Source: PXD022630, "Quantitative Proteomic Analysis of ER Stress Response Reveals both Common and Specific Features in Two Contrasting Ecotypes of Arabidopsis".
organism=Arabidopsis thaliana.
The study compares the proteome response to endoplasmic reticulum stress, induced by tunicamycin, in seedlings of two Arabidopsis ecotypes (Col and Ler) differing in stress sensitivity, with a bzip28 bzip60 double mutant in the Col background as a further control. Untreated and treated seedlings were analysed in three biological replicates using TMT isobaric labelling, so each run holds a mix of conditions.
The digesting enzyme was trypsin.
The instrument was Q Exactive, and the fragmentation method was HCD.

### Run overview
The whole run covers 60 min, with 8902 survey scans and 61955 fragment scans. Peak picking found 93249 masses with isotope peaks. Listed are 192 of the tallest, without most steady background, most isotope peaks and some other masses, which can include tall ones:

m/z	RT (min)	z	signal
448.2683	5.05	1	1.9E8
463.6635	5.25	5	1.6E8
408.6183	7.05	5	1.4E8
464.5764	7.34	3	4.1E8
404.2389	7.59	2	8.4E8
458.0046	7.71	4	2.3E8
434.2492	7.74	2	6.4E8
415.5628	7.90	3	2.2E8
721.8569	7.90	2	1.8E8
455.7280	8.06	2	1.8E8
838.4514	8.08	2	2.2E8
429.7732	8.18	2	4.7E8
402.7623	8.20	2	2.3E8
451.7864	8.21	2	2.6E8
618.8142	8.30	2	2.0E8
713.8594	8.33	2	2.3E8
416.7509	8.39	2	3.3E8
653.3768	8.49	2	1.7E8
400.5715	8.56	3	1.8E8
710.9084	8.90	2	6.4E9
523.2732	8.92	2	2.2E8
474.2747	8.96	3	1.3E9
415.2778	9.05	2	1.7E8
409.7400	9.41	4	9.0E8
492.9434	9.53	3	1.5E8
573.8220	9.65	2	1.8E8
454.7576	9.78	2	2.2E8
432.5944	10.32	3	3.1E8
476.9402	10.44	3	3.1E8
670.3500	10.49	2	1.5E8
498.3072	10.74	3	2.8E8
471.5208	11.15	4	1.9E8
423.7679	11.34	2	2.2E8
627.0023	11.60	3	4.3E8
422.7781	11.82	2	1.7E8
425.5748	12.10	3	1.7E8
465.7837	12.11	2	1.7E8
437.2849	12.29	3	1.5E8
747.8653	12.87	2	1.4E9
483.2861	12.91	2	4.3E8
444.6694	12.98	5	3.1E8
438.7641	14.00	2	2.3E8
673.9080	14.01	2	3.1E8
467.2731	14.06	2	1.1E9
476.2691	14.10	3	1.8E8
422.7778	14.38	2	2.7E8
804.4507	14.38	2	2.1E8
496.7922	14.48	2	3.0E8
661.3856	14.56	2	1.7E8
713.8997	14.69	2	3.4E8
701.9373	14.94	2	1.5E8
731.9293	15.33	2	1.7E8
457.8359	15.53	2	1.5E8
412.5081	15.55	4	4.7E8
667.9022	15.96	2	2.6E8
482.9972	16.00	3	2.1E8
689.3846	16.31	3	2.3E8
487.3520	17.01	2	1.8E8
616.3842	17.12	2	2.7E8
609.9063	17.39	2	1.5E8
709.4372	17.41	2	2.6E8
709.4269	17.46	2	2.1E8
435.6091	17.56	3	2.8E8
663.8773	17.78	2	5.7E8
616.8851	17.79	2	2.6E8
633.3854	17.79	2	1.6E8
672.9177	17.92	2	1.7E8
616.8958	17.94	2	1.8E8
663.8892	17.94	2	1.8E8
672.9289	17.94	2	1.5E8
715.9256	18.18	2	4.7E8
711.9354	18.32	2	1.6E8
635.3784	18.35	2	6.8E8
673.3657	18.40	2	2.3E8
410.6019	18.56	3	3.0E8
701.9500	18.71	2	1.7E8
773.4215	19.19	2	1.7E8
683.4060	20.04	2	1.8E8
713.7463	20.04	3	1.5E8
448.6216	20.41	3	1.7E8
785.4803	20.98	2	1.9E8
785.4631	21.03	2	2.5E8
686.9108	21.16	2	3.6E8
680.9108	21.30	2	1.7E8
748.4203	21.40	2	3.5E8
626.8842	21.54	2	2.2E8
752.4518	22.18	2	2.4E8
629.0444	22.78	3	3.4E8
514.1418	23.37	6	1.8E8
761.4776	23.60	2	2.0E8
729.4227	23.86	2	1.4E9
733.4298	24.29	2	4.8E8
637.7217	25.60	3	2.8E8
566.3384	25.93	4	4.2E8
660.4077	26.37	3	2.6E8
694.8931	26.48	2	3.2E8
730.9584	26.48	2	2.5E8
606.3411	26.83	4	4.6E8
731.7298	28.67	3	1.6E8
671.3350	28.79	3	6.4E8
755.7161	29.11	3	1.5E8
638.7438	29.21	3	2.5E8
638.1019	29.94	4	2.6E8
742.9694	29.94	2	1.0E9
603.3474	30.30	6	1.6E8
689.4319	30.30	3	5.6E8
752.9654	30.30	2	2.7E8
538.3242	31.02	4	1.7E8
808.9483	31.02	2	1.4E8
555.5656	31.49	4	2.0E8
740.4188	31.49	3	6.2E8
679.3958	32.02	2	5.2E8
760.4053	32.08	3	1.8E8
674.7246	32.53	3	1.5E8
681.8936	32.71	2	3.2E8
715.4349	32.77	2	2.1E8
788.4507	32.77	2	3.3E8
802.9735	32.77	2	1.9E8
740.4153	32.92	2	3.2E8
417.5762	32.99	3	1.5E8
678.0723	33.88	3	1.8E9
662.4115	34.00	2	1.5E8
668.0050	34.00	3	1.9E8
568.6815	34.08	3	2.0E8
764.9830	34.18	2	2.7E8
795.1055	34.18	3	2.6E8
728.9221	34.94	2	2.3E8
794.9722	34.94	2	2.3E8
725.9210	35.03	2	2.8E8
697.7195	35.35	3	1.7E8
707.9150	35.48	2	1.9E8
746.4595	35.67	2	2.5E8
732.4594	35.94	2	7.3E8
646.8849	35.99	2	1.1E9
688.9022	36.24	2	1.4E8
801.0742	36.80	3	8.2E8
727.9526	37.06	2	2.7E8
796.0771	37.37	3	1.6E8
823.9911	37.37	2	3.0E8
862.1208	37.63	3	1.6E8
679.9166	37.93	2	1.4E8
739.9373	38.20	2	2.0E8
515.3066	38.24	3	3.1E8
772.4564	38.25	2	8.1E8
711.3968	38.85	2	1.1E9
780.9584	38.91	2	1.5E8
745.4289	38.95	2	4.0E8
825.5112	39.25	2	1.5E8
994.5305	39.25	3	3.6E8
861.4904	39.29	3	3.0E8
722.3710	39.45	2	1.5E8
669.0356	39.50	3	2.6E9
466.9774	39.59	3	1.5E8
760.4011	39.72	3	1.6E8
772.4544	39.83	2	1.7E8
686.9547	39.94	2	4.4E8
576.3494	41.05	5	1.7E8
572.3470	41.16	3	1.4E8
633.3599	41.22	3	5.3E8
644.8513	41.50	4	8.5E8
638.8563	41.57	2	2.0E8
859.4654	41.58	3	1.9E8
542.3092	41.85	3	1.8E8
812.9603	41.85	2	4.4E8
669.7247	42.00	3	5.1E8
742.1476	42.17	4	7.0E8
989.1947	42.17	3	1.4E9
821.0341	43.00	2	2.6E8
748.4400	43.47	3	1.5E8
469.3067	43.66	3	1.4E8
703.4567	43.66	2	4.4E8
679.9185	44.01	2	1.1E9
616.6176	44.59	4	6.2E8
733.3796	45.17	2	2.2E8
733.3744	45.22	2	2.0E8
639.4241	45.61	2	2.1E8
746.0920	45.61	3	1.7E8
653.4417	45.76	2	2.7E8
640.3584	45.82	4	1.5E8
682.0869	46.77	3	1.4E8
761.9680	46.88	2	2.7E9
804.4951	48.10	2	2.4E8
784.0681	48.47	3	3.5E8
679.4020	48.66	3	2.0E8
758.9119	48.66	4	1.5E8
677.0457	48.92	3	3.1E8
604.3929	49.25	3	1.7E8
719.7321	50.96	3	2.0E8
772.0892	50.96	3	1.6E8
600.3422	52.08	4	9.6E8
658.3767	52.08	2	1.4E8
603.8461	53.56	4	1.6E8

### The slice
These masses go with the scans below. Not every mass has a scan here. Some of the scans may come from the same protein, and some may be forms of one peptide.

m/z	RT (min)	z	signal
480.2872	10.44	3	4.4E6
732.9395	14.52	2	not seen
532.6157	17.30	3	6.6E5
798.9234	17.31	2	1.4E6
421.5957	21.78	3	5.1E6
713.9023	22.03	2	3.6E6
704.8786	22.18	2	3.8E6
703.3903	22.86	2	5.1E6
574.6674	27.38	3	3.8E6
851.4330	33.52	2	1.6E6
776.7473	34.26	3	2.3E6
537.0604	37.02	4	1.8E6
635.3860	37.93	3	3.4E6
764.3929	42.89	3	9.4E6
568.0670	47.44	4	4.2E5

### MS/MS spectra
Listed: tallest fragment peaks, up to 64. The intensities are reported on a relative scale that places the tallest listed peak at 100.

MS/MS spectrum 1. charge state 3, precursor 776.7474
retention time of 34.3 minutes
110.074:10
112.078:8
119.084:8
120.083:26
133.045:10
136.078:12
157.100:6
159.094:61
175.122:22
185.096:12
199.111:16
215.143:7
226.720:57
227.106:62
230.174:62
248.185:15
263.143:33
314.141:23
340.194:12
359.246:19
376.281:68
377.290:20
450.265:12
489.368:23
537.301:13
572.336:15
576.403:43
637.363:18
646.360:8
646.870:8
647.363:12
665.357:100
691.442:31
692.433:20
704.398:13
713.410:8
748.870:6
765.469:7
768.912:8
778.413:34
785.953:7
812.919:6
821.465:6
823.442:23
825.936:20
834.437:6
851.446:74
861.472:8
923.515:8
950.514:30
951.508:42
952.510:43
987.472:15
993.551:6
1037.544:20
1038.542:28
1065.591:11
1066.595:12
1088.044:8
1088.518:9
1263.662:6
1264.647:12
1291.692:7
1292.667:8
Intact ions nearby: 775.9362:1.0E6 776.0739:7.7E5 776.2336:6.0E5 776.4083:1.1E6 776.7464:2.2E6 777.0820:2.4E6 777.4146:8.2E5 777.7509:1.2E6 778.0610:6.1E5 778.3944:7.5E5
Ion assignments:
376.281,y_1+ +K(+229.16)
489.368,y_2+ +L
576.403,y_3+ +S
691.442,y_4+ +D
952.510,y_6+ +TC(+57.02)
1065.591,y_7+ +I
1291.692,y_9+ +PE
646.360,y_9++
450.265,b_2+ +(+229.16)-GY
537.301,b_3+ +S
665.357,b_4+ +Q
851.446,b_5+ +W
950.514,b_6+ +V
1037.544,b_7+ +S
1263.662,b_9+ +PE
359.246,y_1-NH3+
834.437,y_5-NH3+
637.363,y_9-H2O++
823.442,y_12-H2O++
647.363,b_4-H2O+
157.100,SP-CO internal
185.096,SP internal
199.111,PE-CO internal
215.143,IT internal
227.106,PE internal
314.141,SPE internal
340.194,PEI internal
133.045,imm C(cam)
136.078,imm Y
159.094,imm W
230.174,intact tag
377.290,y_1+ iso1
646.870,y_9++ iso1
1066.595,y_7+ iso1
Likeliest peptide: (+229.16)-GYSQWVSPEITC(+57.02)DSLK(+229.16) (firm)

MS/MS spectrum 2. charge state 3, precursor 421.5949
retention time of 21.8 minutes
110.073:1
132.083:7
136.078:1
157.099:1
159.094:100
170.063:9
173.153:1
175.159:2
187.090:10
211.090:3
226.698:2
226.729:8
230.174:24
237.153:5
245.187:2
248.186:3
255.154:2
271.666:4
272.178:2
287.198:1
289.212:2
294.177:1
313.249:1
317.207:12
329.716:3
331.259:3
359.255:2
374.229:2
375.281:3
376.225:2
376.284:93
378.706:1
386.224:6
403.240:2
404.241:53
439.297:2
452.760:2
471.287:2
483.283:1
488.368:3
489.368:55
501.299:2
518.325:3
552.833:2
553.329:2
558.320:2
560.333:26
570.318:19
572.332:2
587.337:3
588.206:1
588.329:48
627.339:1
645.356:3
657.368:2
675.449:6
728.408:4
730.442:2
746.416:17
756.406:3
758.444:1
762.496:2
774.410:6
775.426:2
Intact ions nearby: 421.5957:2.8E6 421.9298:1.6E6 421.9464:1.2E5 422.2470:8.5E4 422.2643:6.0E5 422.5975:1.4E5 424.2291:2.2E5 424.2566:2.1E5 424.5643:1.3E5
Ion assignments:
376.284,y_1+ +K(+229.16)
489.368,y_2+ +L
245.187,y_2++
675.449,y_3+ +W
317.207,b_1+ +(+229.16)-S
404.241,b_2+ +S
501.299,b_3+ +P
588.329,b_4+ +S
774.410,b_5+ +W
359.255,y_1-NH3+
329.716,y_3-NH3++
483.283,b_3-H2O+
570.318,b_4-H2O+
756.406,b_5-H2O+
289.212,a_1+
560.333,a_4+
746.416,a_5+
159.094,imm W
230.174,intact tag
775.426,b_5+ iso1
Likeliest peptide: (+229.16)-SSPSWLK(+229.16) (firm)

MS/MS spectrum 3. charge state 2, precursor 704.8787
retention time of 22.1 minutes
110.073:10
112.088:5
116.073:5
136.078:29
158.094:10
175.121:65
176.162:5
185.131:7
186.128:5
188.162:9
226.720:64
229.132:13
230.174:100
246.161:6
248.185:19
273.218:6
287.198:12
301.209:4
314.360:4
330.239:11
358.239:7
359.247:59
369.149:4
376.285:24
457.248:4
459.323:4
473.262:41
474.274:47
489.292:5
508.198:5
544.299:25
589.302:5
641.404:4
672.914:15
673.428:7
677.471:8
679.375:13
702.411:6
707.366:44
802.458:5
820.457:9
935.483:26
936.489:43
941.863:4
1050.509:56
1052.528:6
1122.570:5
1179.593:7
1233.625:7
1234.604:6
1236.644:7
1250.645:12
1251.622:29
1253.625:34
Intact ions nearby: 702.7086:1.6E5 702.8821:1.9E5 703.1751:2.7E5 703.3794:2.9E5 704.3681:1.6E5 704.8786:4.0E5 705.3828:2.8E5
Ion assignments:
175.121,y_1+ +R
246.161,y_2+ +A
359.247,y_3+ +I
474.274,y_4+ +D
589.302,y_5+ +D
936.489,y_8+ +AYI
1122.570,y_10+ +AD
287.198,b_1+ +(+229.16)-G
358.239,b_2+ +A
473.262,b_3+ +D
544.299,b_4+ +A
707.366,b_5+ +Y
820.457,b_6+ +I
935.483,b_7+ +D
1050.509,b_8+ +D
158.094,y_1-NH3+
229.132,y_2-NH3+
457.248,y_4-NH3+
330.239,a_2+
679.375,a_5+
185.131,IA internal
112.088,imm R-NH3
136.078,imm Y
230.174,intact tag
Likeliest peptide: (+229.16)-GADAYIDDIAR (firm)

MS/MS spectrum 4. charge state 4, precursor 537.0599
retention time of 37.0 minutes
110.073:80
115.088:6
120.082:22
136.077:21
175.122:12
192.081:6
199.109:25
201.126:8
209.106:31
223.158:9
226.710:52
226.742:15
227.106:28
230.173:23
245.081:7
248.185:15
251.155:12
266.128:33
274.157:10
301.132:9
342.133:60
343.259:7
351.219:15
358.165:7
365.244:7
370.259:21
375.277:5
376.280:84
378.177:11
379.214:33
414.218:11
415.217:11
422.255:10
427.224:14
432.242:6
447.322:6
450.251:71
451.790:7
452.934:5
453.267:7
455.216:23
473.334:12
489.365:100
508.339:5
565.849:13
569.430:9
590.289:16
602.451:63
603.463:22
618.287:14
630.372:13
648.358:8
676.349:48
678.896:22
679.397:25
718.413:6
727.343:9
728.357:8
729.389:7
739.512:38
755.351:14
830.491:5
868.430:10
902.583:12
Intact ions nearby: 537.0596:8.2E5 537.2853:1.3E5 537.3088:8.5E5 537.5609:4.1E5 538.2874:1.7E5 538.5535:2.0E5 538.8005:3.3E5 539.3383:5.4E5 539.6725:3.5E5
Ion assignments:
376.280,y_1+ +K(+229.16)
489.365,y_2+ +I
602.451,y_3+ +L
739.512,y_4+ +H
370.259,y_4++
902.583,y_5+ +Y
451.790,y_5++
508.339,y_6++ +L
565.849,y_7++ +D
630.372,y_8++ +E
678.896,y_9++ +P
452.934,y_9+++
209.106,b_2+ +AH
266.128,b_3+ +G
379.214,b_4+ +L
450.251,b_5+ +A
274.157,b_6++ +P
676.349,b_7+ +E
432.242,b_5-H2O+
351.219,a_4+
422.255,a_5+
648.358,a_7+
199.109,PE-CO internal
223.158,HL-CO internal
227.106,PE internal
245.081,ED internal
251.155,HL internal
301.132,YH internal
342.133,PED internal
358.165,EDL internal
414.218,LYH internal
455.216,IPED internal
618.287,PEDLY internal
755.351,PEDLYH internal
110.073,imm H
136.077,imm Y
230.173,intact tag
453.267,y_9+++ iso1
603.463,y_3+ iso1
679.397,y_9++ iso1
Likeliest peptide: AHGLAPEIPEDLYHLIK(+229.16) (firm)

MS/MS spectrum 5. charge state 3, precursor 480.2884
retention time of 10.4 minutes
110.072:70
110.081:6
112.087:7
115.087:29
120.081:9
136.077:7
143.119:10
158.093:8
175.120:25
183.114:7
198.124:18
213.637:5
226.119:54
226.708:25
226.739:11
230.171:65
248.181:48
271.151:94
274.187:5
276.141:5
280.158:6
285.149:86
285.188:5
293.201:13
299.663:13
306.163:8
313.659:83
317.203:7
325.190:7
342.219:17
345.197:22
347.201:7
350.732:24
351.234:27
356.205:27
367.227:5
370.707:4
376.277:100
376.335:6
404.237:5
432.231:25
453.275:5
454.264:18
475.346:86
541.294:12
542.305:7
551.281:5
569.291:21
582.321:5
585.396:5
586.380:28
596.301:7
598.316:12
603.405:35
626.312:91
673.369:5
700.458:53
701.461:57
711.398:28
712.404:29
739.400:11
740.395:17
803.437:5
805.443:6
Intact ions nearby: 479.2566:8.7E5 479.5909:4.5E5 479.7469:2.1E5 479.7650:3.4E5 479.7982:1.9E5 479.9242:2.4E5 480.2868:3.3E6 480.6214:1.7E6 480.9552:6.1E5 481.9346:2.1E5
Ion assignments:
376.277,y_1+ +K(+229.16)
475.346,y_2+ +V
603.405,y_3+ +Q
700.458,y_4+ +P
350.732,y_4++
345.197,b_1+ +(+229.16)-D
432.231,b_2+ +S
569.291,b_3+ +H
285.149,b_3++
626.312,b_4+ +G
313.659,b_4++
739.400,b_5+ +I
585.396,y_3-H2O+
586.380,y_3-NH3+
342.219,y_4-NH3++
551.281,b_3-H2O+
276.141,b_3-H2O++
317.203,a_1+
404.237,a_2+
541.294,a_3+
598.316,a_4+
711.398,a_5+
198.124,PQ-CO internal
226.119,PQ internal
325.190,PQV internal
110.072,imm H
230.171,intact tag
542.305,a_3+ iso1
Likeliest peptide: (+229.16)-DSHGIPQVK(+229.16) (firm)

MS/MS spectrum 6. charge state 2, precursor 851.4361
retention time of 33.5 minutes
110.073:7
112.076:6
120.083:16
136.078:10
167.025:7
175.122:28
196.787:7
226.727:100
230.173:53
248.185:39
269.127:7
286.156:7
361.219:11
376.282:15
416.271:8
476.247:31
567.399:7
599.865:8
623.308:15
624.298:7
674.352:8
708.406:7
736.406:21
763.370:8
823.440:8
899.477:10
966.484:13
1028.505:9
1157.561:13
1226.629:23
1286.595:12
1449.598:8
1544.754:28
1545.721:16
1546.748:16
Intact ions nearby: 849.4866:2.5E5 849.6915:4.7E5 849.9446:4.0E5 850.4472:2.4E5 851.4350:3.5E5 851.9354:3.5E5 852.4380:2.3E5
Ion assignments:
175.122,y_1+ +R
416.271,y_3+ +LQ
674.352,y_5+ +EE
966.484,y_7+ +YE
1226.629,y_9+ +FI
361.219,b_1+ +(+229.16)-M
476.247,b_2+ +D
623.308,b_3+ +F
736.406,b_4+ +I
899.477,b_5+ +Y
1028.505,b_6+ +E
1157.561,b_7+ +E
1286.595,b_8+ +E
286.156,y_2-NH3+
708.406,a_4+
120.083,imm F
136.078,imm Y
230.173,intact tag
Likeliest peptide: (+229.16)-MDFIYEEELQR (firm)

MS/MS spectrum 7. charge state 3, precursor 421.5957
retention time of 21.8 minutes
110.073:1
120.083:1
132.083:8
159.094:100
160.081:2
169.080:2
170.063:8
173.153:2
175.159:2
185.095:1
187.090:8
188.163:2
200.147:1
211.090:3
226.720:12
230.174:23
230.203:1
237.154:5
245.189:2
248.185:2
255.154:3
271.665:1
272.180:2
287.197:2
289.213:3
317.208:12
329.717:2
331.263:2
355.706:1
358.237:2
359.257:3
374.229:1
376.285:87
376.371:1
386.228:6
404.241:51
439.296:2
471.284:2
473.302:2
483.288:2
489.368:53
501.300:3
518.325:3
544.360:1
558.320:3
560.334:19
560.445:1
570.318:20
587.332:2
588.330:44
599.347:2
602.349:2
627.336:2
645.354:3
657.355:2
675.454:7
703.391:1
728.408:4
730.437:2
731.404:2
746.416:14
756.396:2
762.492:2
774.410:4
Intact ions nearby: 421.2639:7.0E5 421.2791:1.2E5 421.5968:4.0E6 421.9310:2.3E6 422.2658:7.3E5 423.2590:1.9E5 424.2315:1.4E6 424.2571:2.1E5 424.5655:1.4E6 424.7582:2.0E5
Same precursor as scan 2 and at about the same time. Shared peaks include that scan's b_2+, b_3+, b_4+, b_5+, y_1+, y_2+, y_2++ and y_3+.
Ion assignments:
376.285,y_1+ +K(+229.16)
489.368,y_2+ +L
245.189,y_2++
675.454,y_3+ +W
762.492,y_4+ +S
317.208,b_1+ +(+229.16)-S
404.241,b_2+ +S
501.300,b_3+ +P
588.330,b_4+ +S
774.410,b_5+ +W
359.257,y_1-NH3+
329.717,y_3-NH3++
386.228,b_2-H2O+
483.288,b_3-H2O+
570.318,b_4-H2O+
756.396,b_5-H2O+
289.213,a_1+
473.302,a_3+
560.334,a_4+
746.416,a_5+
185.095,SP internal
159.094,imm W
230.174,intact tag
Likeliest peptide: (+229.16)-SSPSWLK(+229.16) (firm)

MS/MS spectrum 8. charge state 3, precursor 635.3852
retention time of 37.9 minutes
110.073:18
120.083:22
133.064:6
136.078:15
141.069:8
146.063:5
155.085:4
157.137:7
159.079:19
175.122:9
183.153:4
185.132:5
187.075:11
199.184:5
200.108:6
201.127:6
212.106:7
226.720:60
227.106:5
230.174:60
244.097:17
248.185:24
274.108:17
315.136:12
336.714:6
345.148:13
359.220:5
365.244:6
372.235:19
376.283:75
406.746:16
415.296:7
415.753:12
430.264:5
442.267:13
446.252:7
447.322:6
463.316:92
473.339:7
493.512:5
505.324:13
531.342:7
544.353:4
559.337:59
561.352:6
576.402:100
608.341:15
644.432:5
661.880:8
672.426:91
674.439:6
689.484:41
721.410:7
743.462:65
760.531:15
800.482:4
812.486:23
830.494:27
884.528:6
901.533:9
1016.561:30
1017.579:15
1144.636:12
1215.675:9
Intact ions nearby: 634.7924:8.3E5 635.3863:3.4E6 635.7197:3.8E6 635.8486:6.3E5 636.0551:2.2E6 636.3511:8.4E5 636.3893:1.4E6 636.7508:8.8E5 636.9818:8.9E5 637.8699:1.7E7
Ion assignments:
376.283,y_1+ +K(+229.16)
463.316,y_2+ +S
576.402,y_3+ +L
689.484,y_4+ +I
760.531,y_5+ +A
359.220,b_1+ +(+229.16)-E
446.252,b_2+ +S
559.337,b_3+ +L
672.426,b_4+ +I
743.462,b_5+ +A
830.494,b_6+ +S
901.533,b_7+ +A
1016.561,b_8+ +D
1144.636,b_9+ +Q
1215.675,b_10+ +A
812.486,b_6-H2O+
531.342,a_3+
644.432,a_4+
141.069,AS-H2O internal
157.137,IA-CO internal
159.079,AS internal
185.132,IA internal
187.075,AD internal
200.108,QA internal
201.127,SL internal
244.097,DQ internal
274.108,SAD internal
315.136,ADQ internal
345.148,ASAD internal
230.174,intact tag
1017.579,b_8+ iso1
Likeliest peptide: (+229.16)-ESLIASADQAILSK(+229.16) (firm)

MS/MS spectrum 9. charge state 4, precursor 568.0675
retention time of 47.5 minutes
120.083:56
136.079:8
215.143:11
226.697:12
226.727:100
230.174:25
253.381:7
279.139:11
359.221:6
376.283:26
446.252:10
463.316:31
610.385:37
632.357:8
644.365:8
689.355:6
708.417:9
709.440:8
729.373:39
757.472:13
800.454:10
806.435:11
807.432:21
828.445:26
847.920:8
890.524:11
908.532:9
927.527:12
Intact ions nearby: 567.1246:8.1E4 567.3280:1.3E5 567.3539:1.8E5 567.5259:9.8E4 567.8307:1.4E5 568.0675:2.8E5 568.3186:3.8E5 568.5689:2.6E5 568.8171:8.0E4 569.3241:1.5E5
Ion assignments:
376.283,y_1+ +K(+229.16)
463.316,y_2+ +S
610.385,y_3+ +F
446.252,b_2+ +(+229.16)-DT
729.373,b_5+ +PEG
828.445,b_6+ +V
800.454,a_6+
120.083,imm F
230.174,intact tag
Likeliest peptide: (+229.16)-DTPEGVVFGNLDSVFSK(+229.16) (firm)

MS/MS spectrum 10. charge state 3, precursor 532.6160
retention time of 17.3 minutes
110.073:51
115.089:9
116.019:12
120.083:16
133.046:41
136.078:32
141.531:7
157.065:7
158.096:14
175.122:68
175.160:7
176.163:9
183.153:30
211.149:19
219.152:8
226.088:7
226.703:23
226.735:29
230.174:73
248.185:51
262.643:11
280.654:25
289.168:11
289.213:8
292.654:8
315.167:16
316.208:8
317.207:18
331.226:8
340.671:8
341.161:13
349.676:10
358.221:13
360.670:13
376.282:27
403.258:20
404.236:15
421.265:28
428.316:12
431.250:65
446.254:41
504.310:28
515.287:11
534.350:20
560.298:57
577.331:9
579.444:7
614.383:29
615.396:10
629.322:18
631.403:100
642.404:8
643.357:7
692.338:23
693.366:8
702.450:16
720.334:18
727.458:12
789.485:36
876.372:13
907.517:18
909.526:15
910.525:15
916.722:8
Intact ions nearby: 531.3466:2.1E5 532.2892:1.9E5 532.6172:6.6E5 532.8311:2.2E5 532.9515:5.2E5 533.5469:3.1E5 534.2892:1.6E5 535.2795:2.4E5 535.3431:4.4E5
Ion assignments:
175.122,y_1+ +R
421.265,y_3+ +FV
534.350,y_4+ +I
631.403,y_5+ +P
316.208,y_5++
702.450,y_6+ +A
789.485,y_7+ +S
317.207,b_1+ +(+229.16)-S
446.254,b_2+ +E
560.298,b_3+ +N
720.334,b_4+ +C(+57.02)
158.096,y_1-NH3+
403.258,y_3-H2O+
404.236,y_3-NH3+
614.383,y_5-NH3+
289.213,a_1+
692.338,a_4+
358.221,PIF internal
120.083,imm F
133.046,imm C(cam)
230.174,intact tag
615.396,y_5-NH3+ iso1
Likeliest peptide: (+229.16)-SENC(+57.02)SSAPIFVR (firm)

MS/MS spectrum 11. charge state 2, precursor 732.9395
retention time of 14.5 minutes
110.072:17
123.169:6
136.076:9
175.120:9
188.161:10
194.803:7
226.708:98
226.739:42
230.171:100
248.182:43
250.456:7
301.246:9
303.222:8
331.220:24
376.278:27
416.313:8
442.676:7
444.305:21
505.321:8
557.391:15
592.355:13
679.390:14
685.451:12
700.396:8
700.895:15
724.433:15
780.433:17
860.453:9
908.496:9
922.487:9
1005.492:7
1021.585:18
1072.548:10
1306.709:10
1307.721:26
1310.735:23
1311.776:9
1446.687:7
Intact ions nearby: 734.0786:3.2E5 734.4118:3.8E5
Ion assignments:
376.278,y_1+ +K(+229.16)
505.321,y_2+ +E
592.355,y_3+ +S
679.390,y_4+ +S
780.433,y_5+ +T
908.496,y_6+ +Q
1021.585,y_7+ +I
331.220,b_1+ +(+229.16)-T
444.305,b_2+ +I
557.391,b_3+ +I
685.451,b_4+ +Q
303.222,a_1+
416.313,a_2+
724.433,parent-NH3++
230.171,intact tag
Likeliest peptide: (+229.16)-TIIQTSSEK(+229.16) (good)

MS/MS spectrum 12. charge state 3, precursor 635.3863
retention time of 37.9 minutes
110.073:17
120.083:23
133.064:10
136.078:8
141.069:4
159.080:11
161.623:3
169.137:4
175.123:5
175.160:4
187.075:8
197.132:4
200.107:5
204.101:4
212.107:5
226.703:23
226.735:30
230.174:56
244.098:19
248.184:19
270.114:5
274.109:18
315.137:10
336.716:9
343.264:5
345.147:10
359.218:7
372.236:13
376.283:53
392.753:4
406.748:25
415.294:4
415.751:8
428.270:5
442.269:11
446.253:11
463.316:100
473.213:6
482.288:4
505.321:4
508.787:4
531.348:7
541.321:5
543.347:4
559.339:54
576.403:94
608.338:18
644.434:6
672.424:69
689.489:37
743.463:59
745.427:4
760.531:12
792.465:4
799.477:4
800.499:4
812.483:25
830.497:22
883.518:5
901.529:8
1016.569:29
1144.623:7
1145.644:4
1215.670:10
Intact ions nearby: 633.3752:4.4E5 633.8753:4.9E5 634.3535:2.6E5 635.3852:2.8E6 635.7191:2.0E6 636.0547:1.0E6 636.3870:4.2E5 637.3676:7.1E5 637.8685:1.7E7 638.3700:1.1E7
Same precursor as scan 8 and at about the same time. Shared peaks include that scan's b_8+, b_9+, b_10+, y_1+, y_2+, y_3+, y_4+ and y_5+.
Ion assignments:
376.283,y_1+ +K(+229.16)
463.316,y_2+ +S
576.403,y_3+ +L
689.489,y_4+ +I
760.531,y_5+ +A
359.218,b_1+ +(+229.16)-E
446.253,b_2+ +S
559.339,b_3+ +L
672.424,b_4+ +I
743.463,b_5+ +A
830.497,b_6+ +S
901.529,b_7+ +A
1016.569,b_8+ +D
1144.623,b_9+ +Q
1215.670,b_10+ +A
812.483,b_6-H2O+
883.518,b_7-H2O+
531.348,a_3+
644.434,a_4+
141.069,AS-H2O internal
159.080,AS internal
187.075,AD internal
200.107,QA internal
244.098,DQ internal
274.109,SAD internal
315.137,ADQ internal
345.147,ASAD internal
230.174,intact tag
1145.644,b_9+ iso1
Likeliest peptide: (+229.16)-ESLIASADQAILSK(+229.16) (firm)

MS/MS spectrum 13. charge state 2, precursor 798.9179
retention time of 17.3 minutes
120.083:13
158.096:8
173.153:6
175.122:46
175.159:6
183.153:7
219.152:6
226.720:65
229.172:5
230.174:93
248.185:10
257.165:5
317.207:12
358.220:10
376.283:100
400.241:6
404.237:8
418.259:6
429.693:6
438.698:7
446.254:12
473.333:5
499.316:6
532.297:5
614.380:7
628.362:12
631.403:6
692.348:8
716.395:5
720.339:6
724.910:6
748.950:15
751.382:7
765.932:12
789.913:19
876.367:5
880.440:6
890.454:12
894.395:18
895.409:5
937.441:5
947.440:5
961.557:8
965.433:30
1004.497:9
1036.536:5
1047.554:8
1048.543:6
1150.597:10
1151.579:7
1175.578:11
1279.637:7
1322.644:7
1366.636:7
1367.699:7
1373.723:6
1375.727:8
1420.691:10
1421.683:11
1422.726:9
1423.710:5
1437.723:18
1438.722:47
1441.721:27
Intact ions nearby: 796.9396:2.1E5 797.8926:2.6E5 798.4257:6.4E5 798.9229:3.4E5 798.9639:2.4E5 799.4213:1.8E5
Ion assignments:
175.122,y_1+ +R
631.403,y_5+
1036.536,y_9+
1150.597,y_10+ +N
1279.637,y_11+ +E
317.207,b_1+ +(+229.16)-S
446.254,b_2+ +E
720.339,b_4+ +NC(+57.02)
894.395,b_6+ +SS
965.433,b_7+ +A
1175.578,b_9+ +PI
1322.644,b_10+ +F
158.096,y_1-NH3+
257.165,y_2-NH3+
404.237,y_3-NH3+
614.380,y_5-NH3+
947.440,b_7-H2O+
418.259,a_2+
532.297,a_3+
937.441,a_7+
789.913,parent-NH3++
358.220,PIF internal
120.083,imm F
230.174,intact tag
895.409,b_6+ iso1
Likeliest peptide: (+229.16)-SENC(+57.02)SSAPIFVR picked at isotope +1 (firm)

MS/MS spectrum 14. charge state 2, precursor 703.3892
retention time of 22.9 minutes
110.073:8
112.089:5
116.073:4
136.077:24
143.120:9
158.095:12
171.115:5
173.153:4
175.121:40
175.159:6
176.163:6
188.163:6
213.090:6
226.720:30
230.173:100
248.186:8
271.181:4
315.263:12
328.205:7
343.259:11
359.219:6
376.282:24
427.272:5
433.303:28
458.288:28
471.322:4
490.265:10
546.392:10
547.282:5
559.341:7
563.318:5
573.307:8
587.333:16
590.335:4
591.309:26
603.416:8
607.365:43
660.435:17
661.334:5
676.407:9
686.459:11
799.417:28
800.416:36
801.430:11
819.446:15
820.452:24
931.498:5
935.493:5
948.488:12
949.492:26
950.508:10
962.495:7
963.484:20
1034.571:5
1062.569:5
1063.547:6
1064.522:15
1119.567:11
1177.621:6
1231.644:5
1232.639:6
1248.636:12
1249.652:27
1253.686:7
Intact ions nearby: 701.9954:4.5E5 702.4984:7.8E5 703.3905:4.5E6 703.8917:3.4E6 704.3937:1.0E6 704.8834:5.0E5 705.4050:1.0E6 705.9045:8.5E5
Ion assignments:
175.121,y_1+ +R
607.365,y_5+
819.446,y_7+ +PD
948.488,y_8+ +E
343.259,b_1+ +(+229.16)-I
458.288,b_2+ +D
587.333,b_3+ +E
799.417,b_5+ +PD
1231.644,b_9+
158.095,y_1-NH3+
271.181,y_2-NH3+
328.205,y_3-NH3+
427.272,y_4-NH3+
590.335,y_5-NH3+
801.430,y_7-H2O+
315.263,a_1+
559.341,a_3+
112.089,imm R-NH3
136.077,imm Y
230.173,intact tag
1232.639,b_9+ iso1
Likeliest peptide: (+229.16)-IDEPDYVGIR (firm)

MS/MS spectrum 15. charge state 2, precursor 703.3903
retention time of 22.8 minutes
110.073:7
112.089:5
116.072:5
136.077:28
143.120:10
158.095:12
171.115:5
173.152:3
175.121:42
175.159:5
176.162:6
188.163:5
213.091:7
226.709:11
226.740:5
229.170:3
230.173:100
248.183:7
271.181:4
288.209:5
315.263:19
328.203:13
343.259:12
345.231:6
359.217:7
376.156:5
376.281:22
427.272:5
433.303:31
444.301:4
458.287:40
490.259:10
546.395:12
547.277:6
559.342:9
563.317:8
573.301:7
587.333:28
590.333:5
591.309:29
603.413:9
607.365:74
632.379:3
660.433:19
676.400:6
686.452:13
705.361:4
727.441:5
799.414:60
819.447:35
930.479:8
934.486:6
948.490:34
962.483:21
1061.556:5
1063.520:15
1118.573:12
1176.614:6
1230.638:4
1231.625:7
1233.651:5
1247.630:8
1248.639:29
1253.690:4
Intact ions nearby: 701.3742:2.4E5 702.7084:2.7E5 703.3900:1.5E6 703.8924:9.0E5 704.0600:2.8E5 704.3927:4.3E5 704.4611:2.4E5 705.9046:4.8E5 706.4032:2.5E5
Same precursor as scan 14 and at about the same time. Recurring here: scan 14's b_1+, b_2+, b_3+, b_5+, y_1+, y_5+, y_7+ and y_8+.
Ion assignments:
175.121,y_1+ +R
288.209,y_2+ +I
345.231,y_3+ +G
444.301,y_4+ +V
607.365,y_5+ +Y
819.447,y_7+ +PD
948.490,y_8+ +E
1063.520,y_9+ +D
343.259,b_1+ +(+229.16)-I
458.287,b_2+ +D
587.333,b_3+ +E
799.414,b_5+ +PD
962.483,b_6+ +Y
1061.556,b_7+ +V
1118.573,b_8+ +G
158.095,y_1-NH3+
271.181,y_2-NH3+
328.203,y_3-NH3+
427.272,y_4-NH3+
590.333,y_5-NH3+
705.361,y_6-NH3+
930.479,y_8-H2O+
315.263,a_1+
559.342,a_3+
934.486,a_6+
143.120,GI-CO internal
171.115,GI internal
213.091,PD internal
376.156,PDY internal
112.089,imm R-NH3
136.077,imm Y
230.173,intact tag
Likeliest peptide: (+229.16)-IDEPDYVGIR (firm)

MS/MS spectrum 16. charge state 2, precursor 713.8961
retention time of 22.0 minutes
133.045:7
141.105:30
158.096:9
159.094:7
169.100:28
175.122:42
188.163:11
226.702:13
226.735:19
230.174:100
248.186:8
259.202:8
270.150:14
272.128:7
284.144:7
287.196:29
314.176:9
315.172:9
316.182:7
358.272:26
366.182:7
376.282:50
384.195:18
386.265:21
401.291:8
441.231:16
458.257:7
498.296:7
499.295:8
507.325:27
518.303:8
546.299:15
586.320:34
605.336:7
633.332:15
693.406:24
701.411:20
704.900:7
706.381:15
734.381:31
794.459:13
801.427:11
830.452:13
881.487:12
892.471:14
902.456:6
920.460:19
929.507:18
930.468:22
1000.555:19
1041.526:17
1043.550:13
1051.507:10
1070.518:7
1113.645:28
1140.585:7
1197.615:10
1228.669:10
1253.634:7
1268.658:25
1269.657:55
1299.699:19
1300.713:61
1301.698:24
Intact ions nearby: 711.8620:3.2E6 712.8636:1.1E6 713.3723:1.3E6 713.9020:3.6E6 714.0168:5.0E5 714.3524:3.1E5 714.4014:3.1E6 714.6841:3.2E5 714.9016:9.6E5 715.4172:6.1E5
Ion assignments:
376.282,y_1+ +K(+229.16)
507.325,y_2+ +M
693.406,y_3+ +W
794.459,y_4+ +T
881.487,y_5+ +S
1041.526,y_6+ +C(+57.02)
1140.585,y_7+ +V
287.196,b_1+ +(+229.16)-G
386.265,b_2+ +V
546.299,b_3+ +C(+57.02)
633.332,b_4+ +S
734.381,b_5+ +T
920.460,b_6+ +W
1051.507,b_7+ +M
902.456,b_6-H2O+
259.202,a_1+
358.272,a_2+
518.303,a_3+
605.336,a_4+
706.381,a_5+
892.471,a_6+
133.045,imm C(cam)
159.094,imm W
230.174,intact tag
Likeliest peptide: (+229.16)-GVC(+57.02)STWMK(+229.16) (firm)

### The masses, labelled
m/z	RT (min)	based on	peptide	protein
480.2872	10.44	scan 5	(+229.16)-DSHGIPQVK(+229.16)	RPS13A (or a close relative)
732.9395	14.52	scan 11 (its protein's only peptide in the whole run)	(+229.16)-TIIQTSSEK(+229.16)	BAC1 (rests on one peptide)
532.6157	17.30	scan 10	(+229.16)-SENC(+57.02)SSAPIFVR	ATR2
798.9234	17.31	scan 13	(+229.16)-SENC(+57.02)SSAPIFVR picked at isotope +1	ATR2
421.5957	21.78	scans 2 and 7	(+229.16)-SSPSWLK(+229.16)	RPS13A (or a close relative)
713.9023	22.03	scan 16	(+229.16)-GVC(+57.02)STWMK(+229.16)	ATR2 (or a close relative)
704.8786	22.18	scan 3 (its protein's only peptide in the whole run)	(+229.16)-GADAYIDDIAR	At4g10440 (or a close relative) (rests on one peptide)
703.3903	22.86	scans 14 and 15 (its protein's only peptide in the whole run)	(+229.16)-IDEPDYVGIR	Similarity to unknown protein (Q9LU52) (rests on one peptide)
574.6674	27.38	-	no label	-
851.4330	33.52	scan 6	(+229.16)-MDFIYEEELQR	ATR2
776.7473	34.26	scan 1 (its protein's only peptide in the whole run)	(+229.16)-GYSQWVSPEITC(+57.02)DSLK(+229.16)	hypothetical protein (A0A654FJY5) (rests on one peptide)
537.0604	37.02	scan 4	AHGLAPEIPEDLYHLIK(+229.16)	RPS13A (or a close relative)
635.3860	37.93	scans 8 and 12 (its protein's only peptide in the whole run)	(+229.16)-ESLIASADQAILSK(+229.16)	OEX1 (rests on one peptide)
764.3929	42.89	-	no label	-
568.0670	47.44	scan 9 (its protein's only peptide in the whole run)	(+229.16)-DTPEGVVFGNLDSVFSK(+229.16)	UGT78D2 (or a close relative) (rests on one peptide)

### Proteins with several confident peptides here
- Scans 2, 4, 5 and 7: 3 peptides of Small ribosomal subunit protein uS15z (RPS13A, P59223). These scans cover residues 21-27, 56-64 and 77-93 of its 151 residues. Each could also come from a close relative.
- Scans 6, 10, 13 and 16: 3 peptides of NADPH--cytochrome P450 reductase 2 (ATR2, Q9SUM3). These scans cover residues 523-530, 538-549 and 606-616 of its 711 residues. 1 of the peptides could also come from a close relative.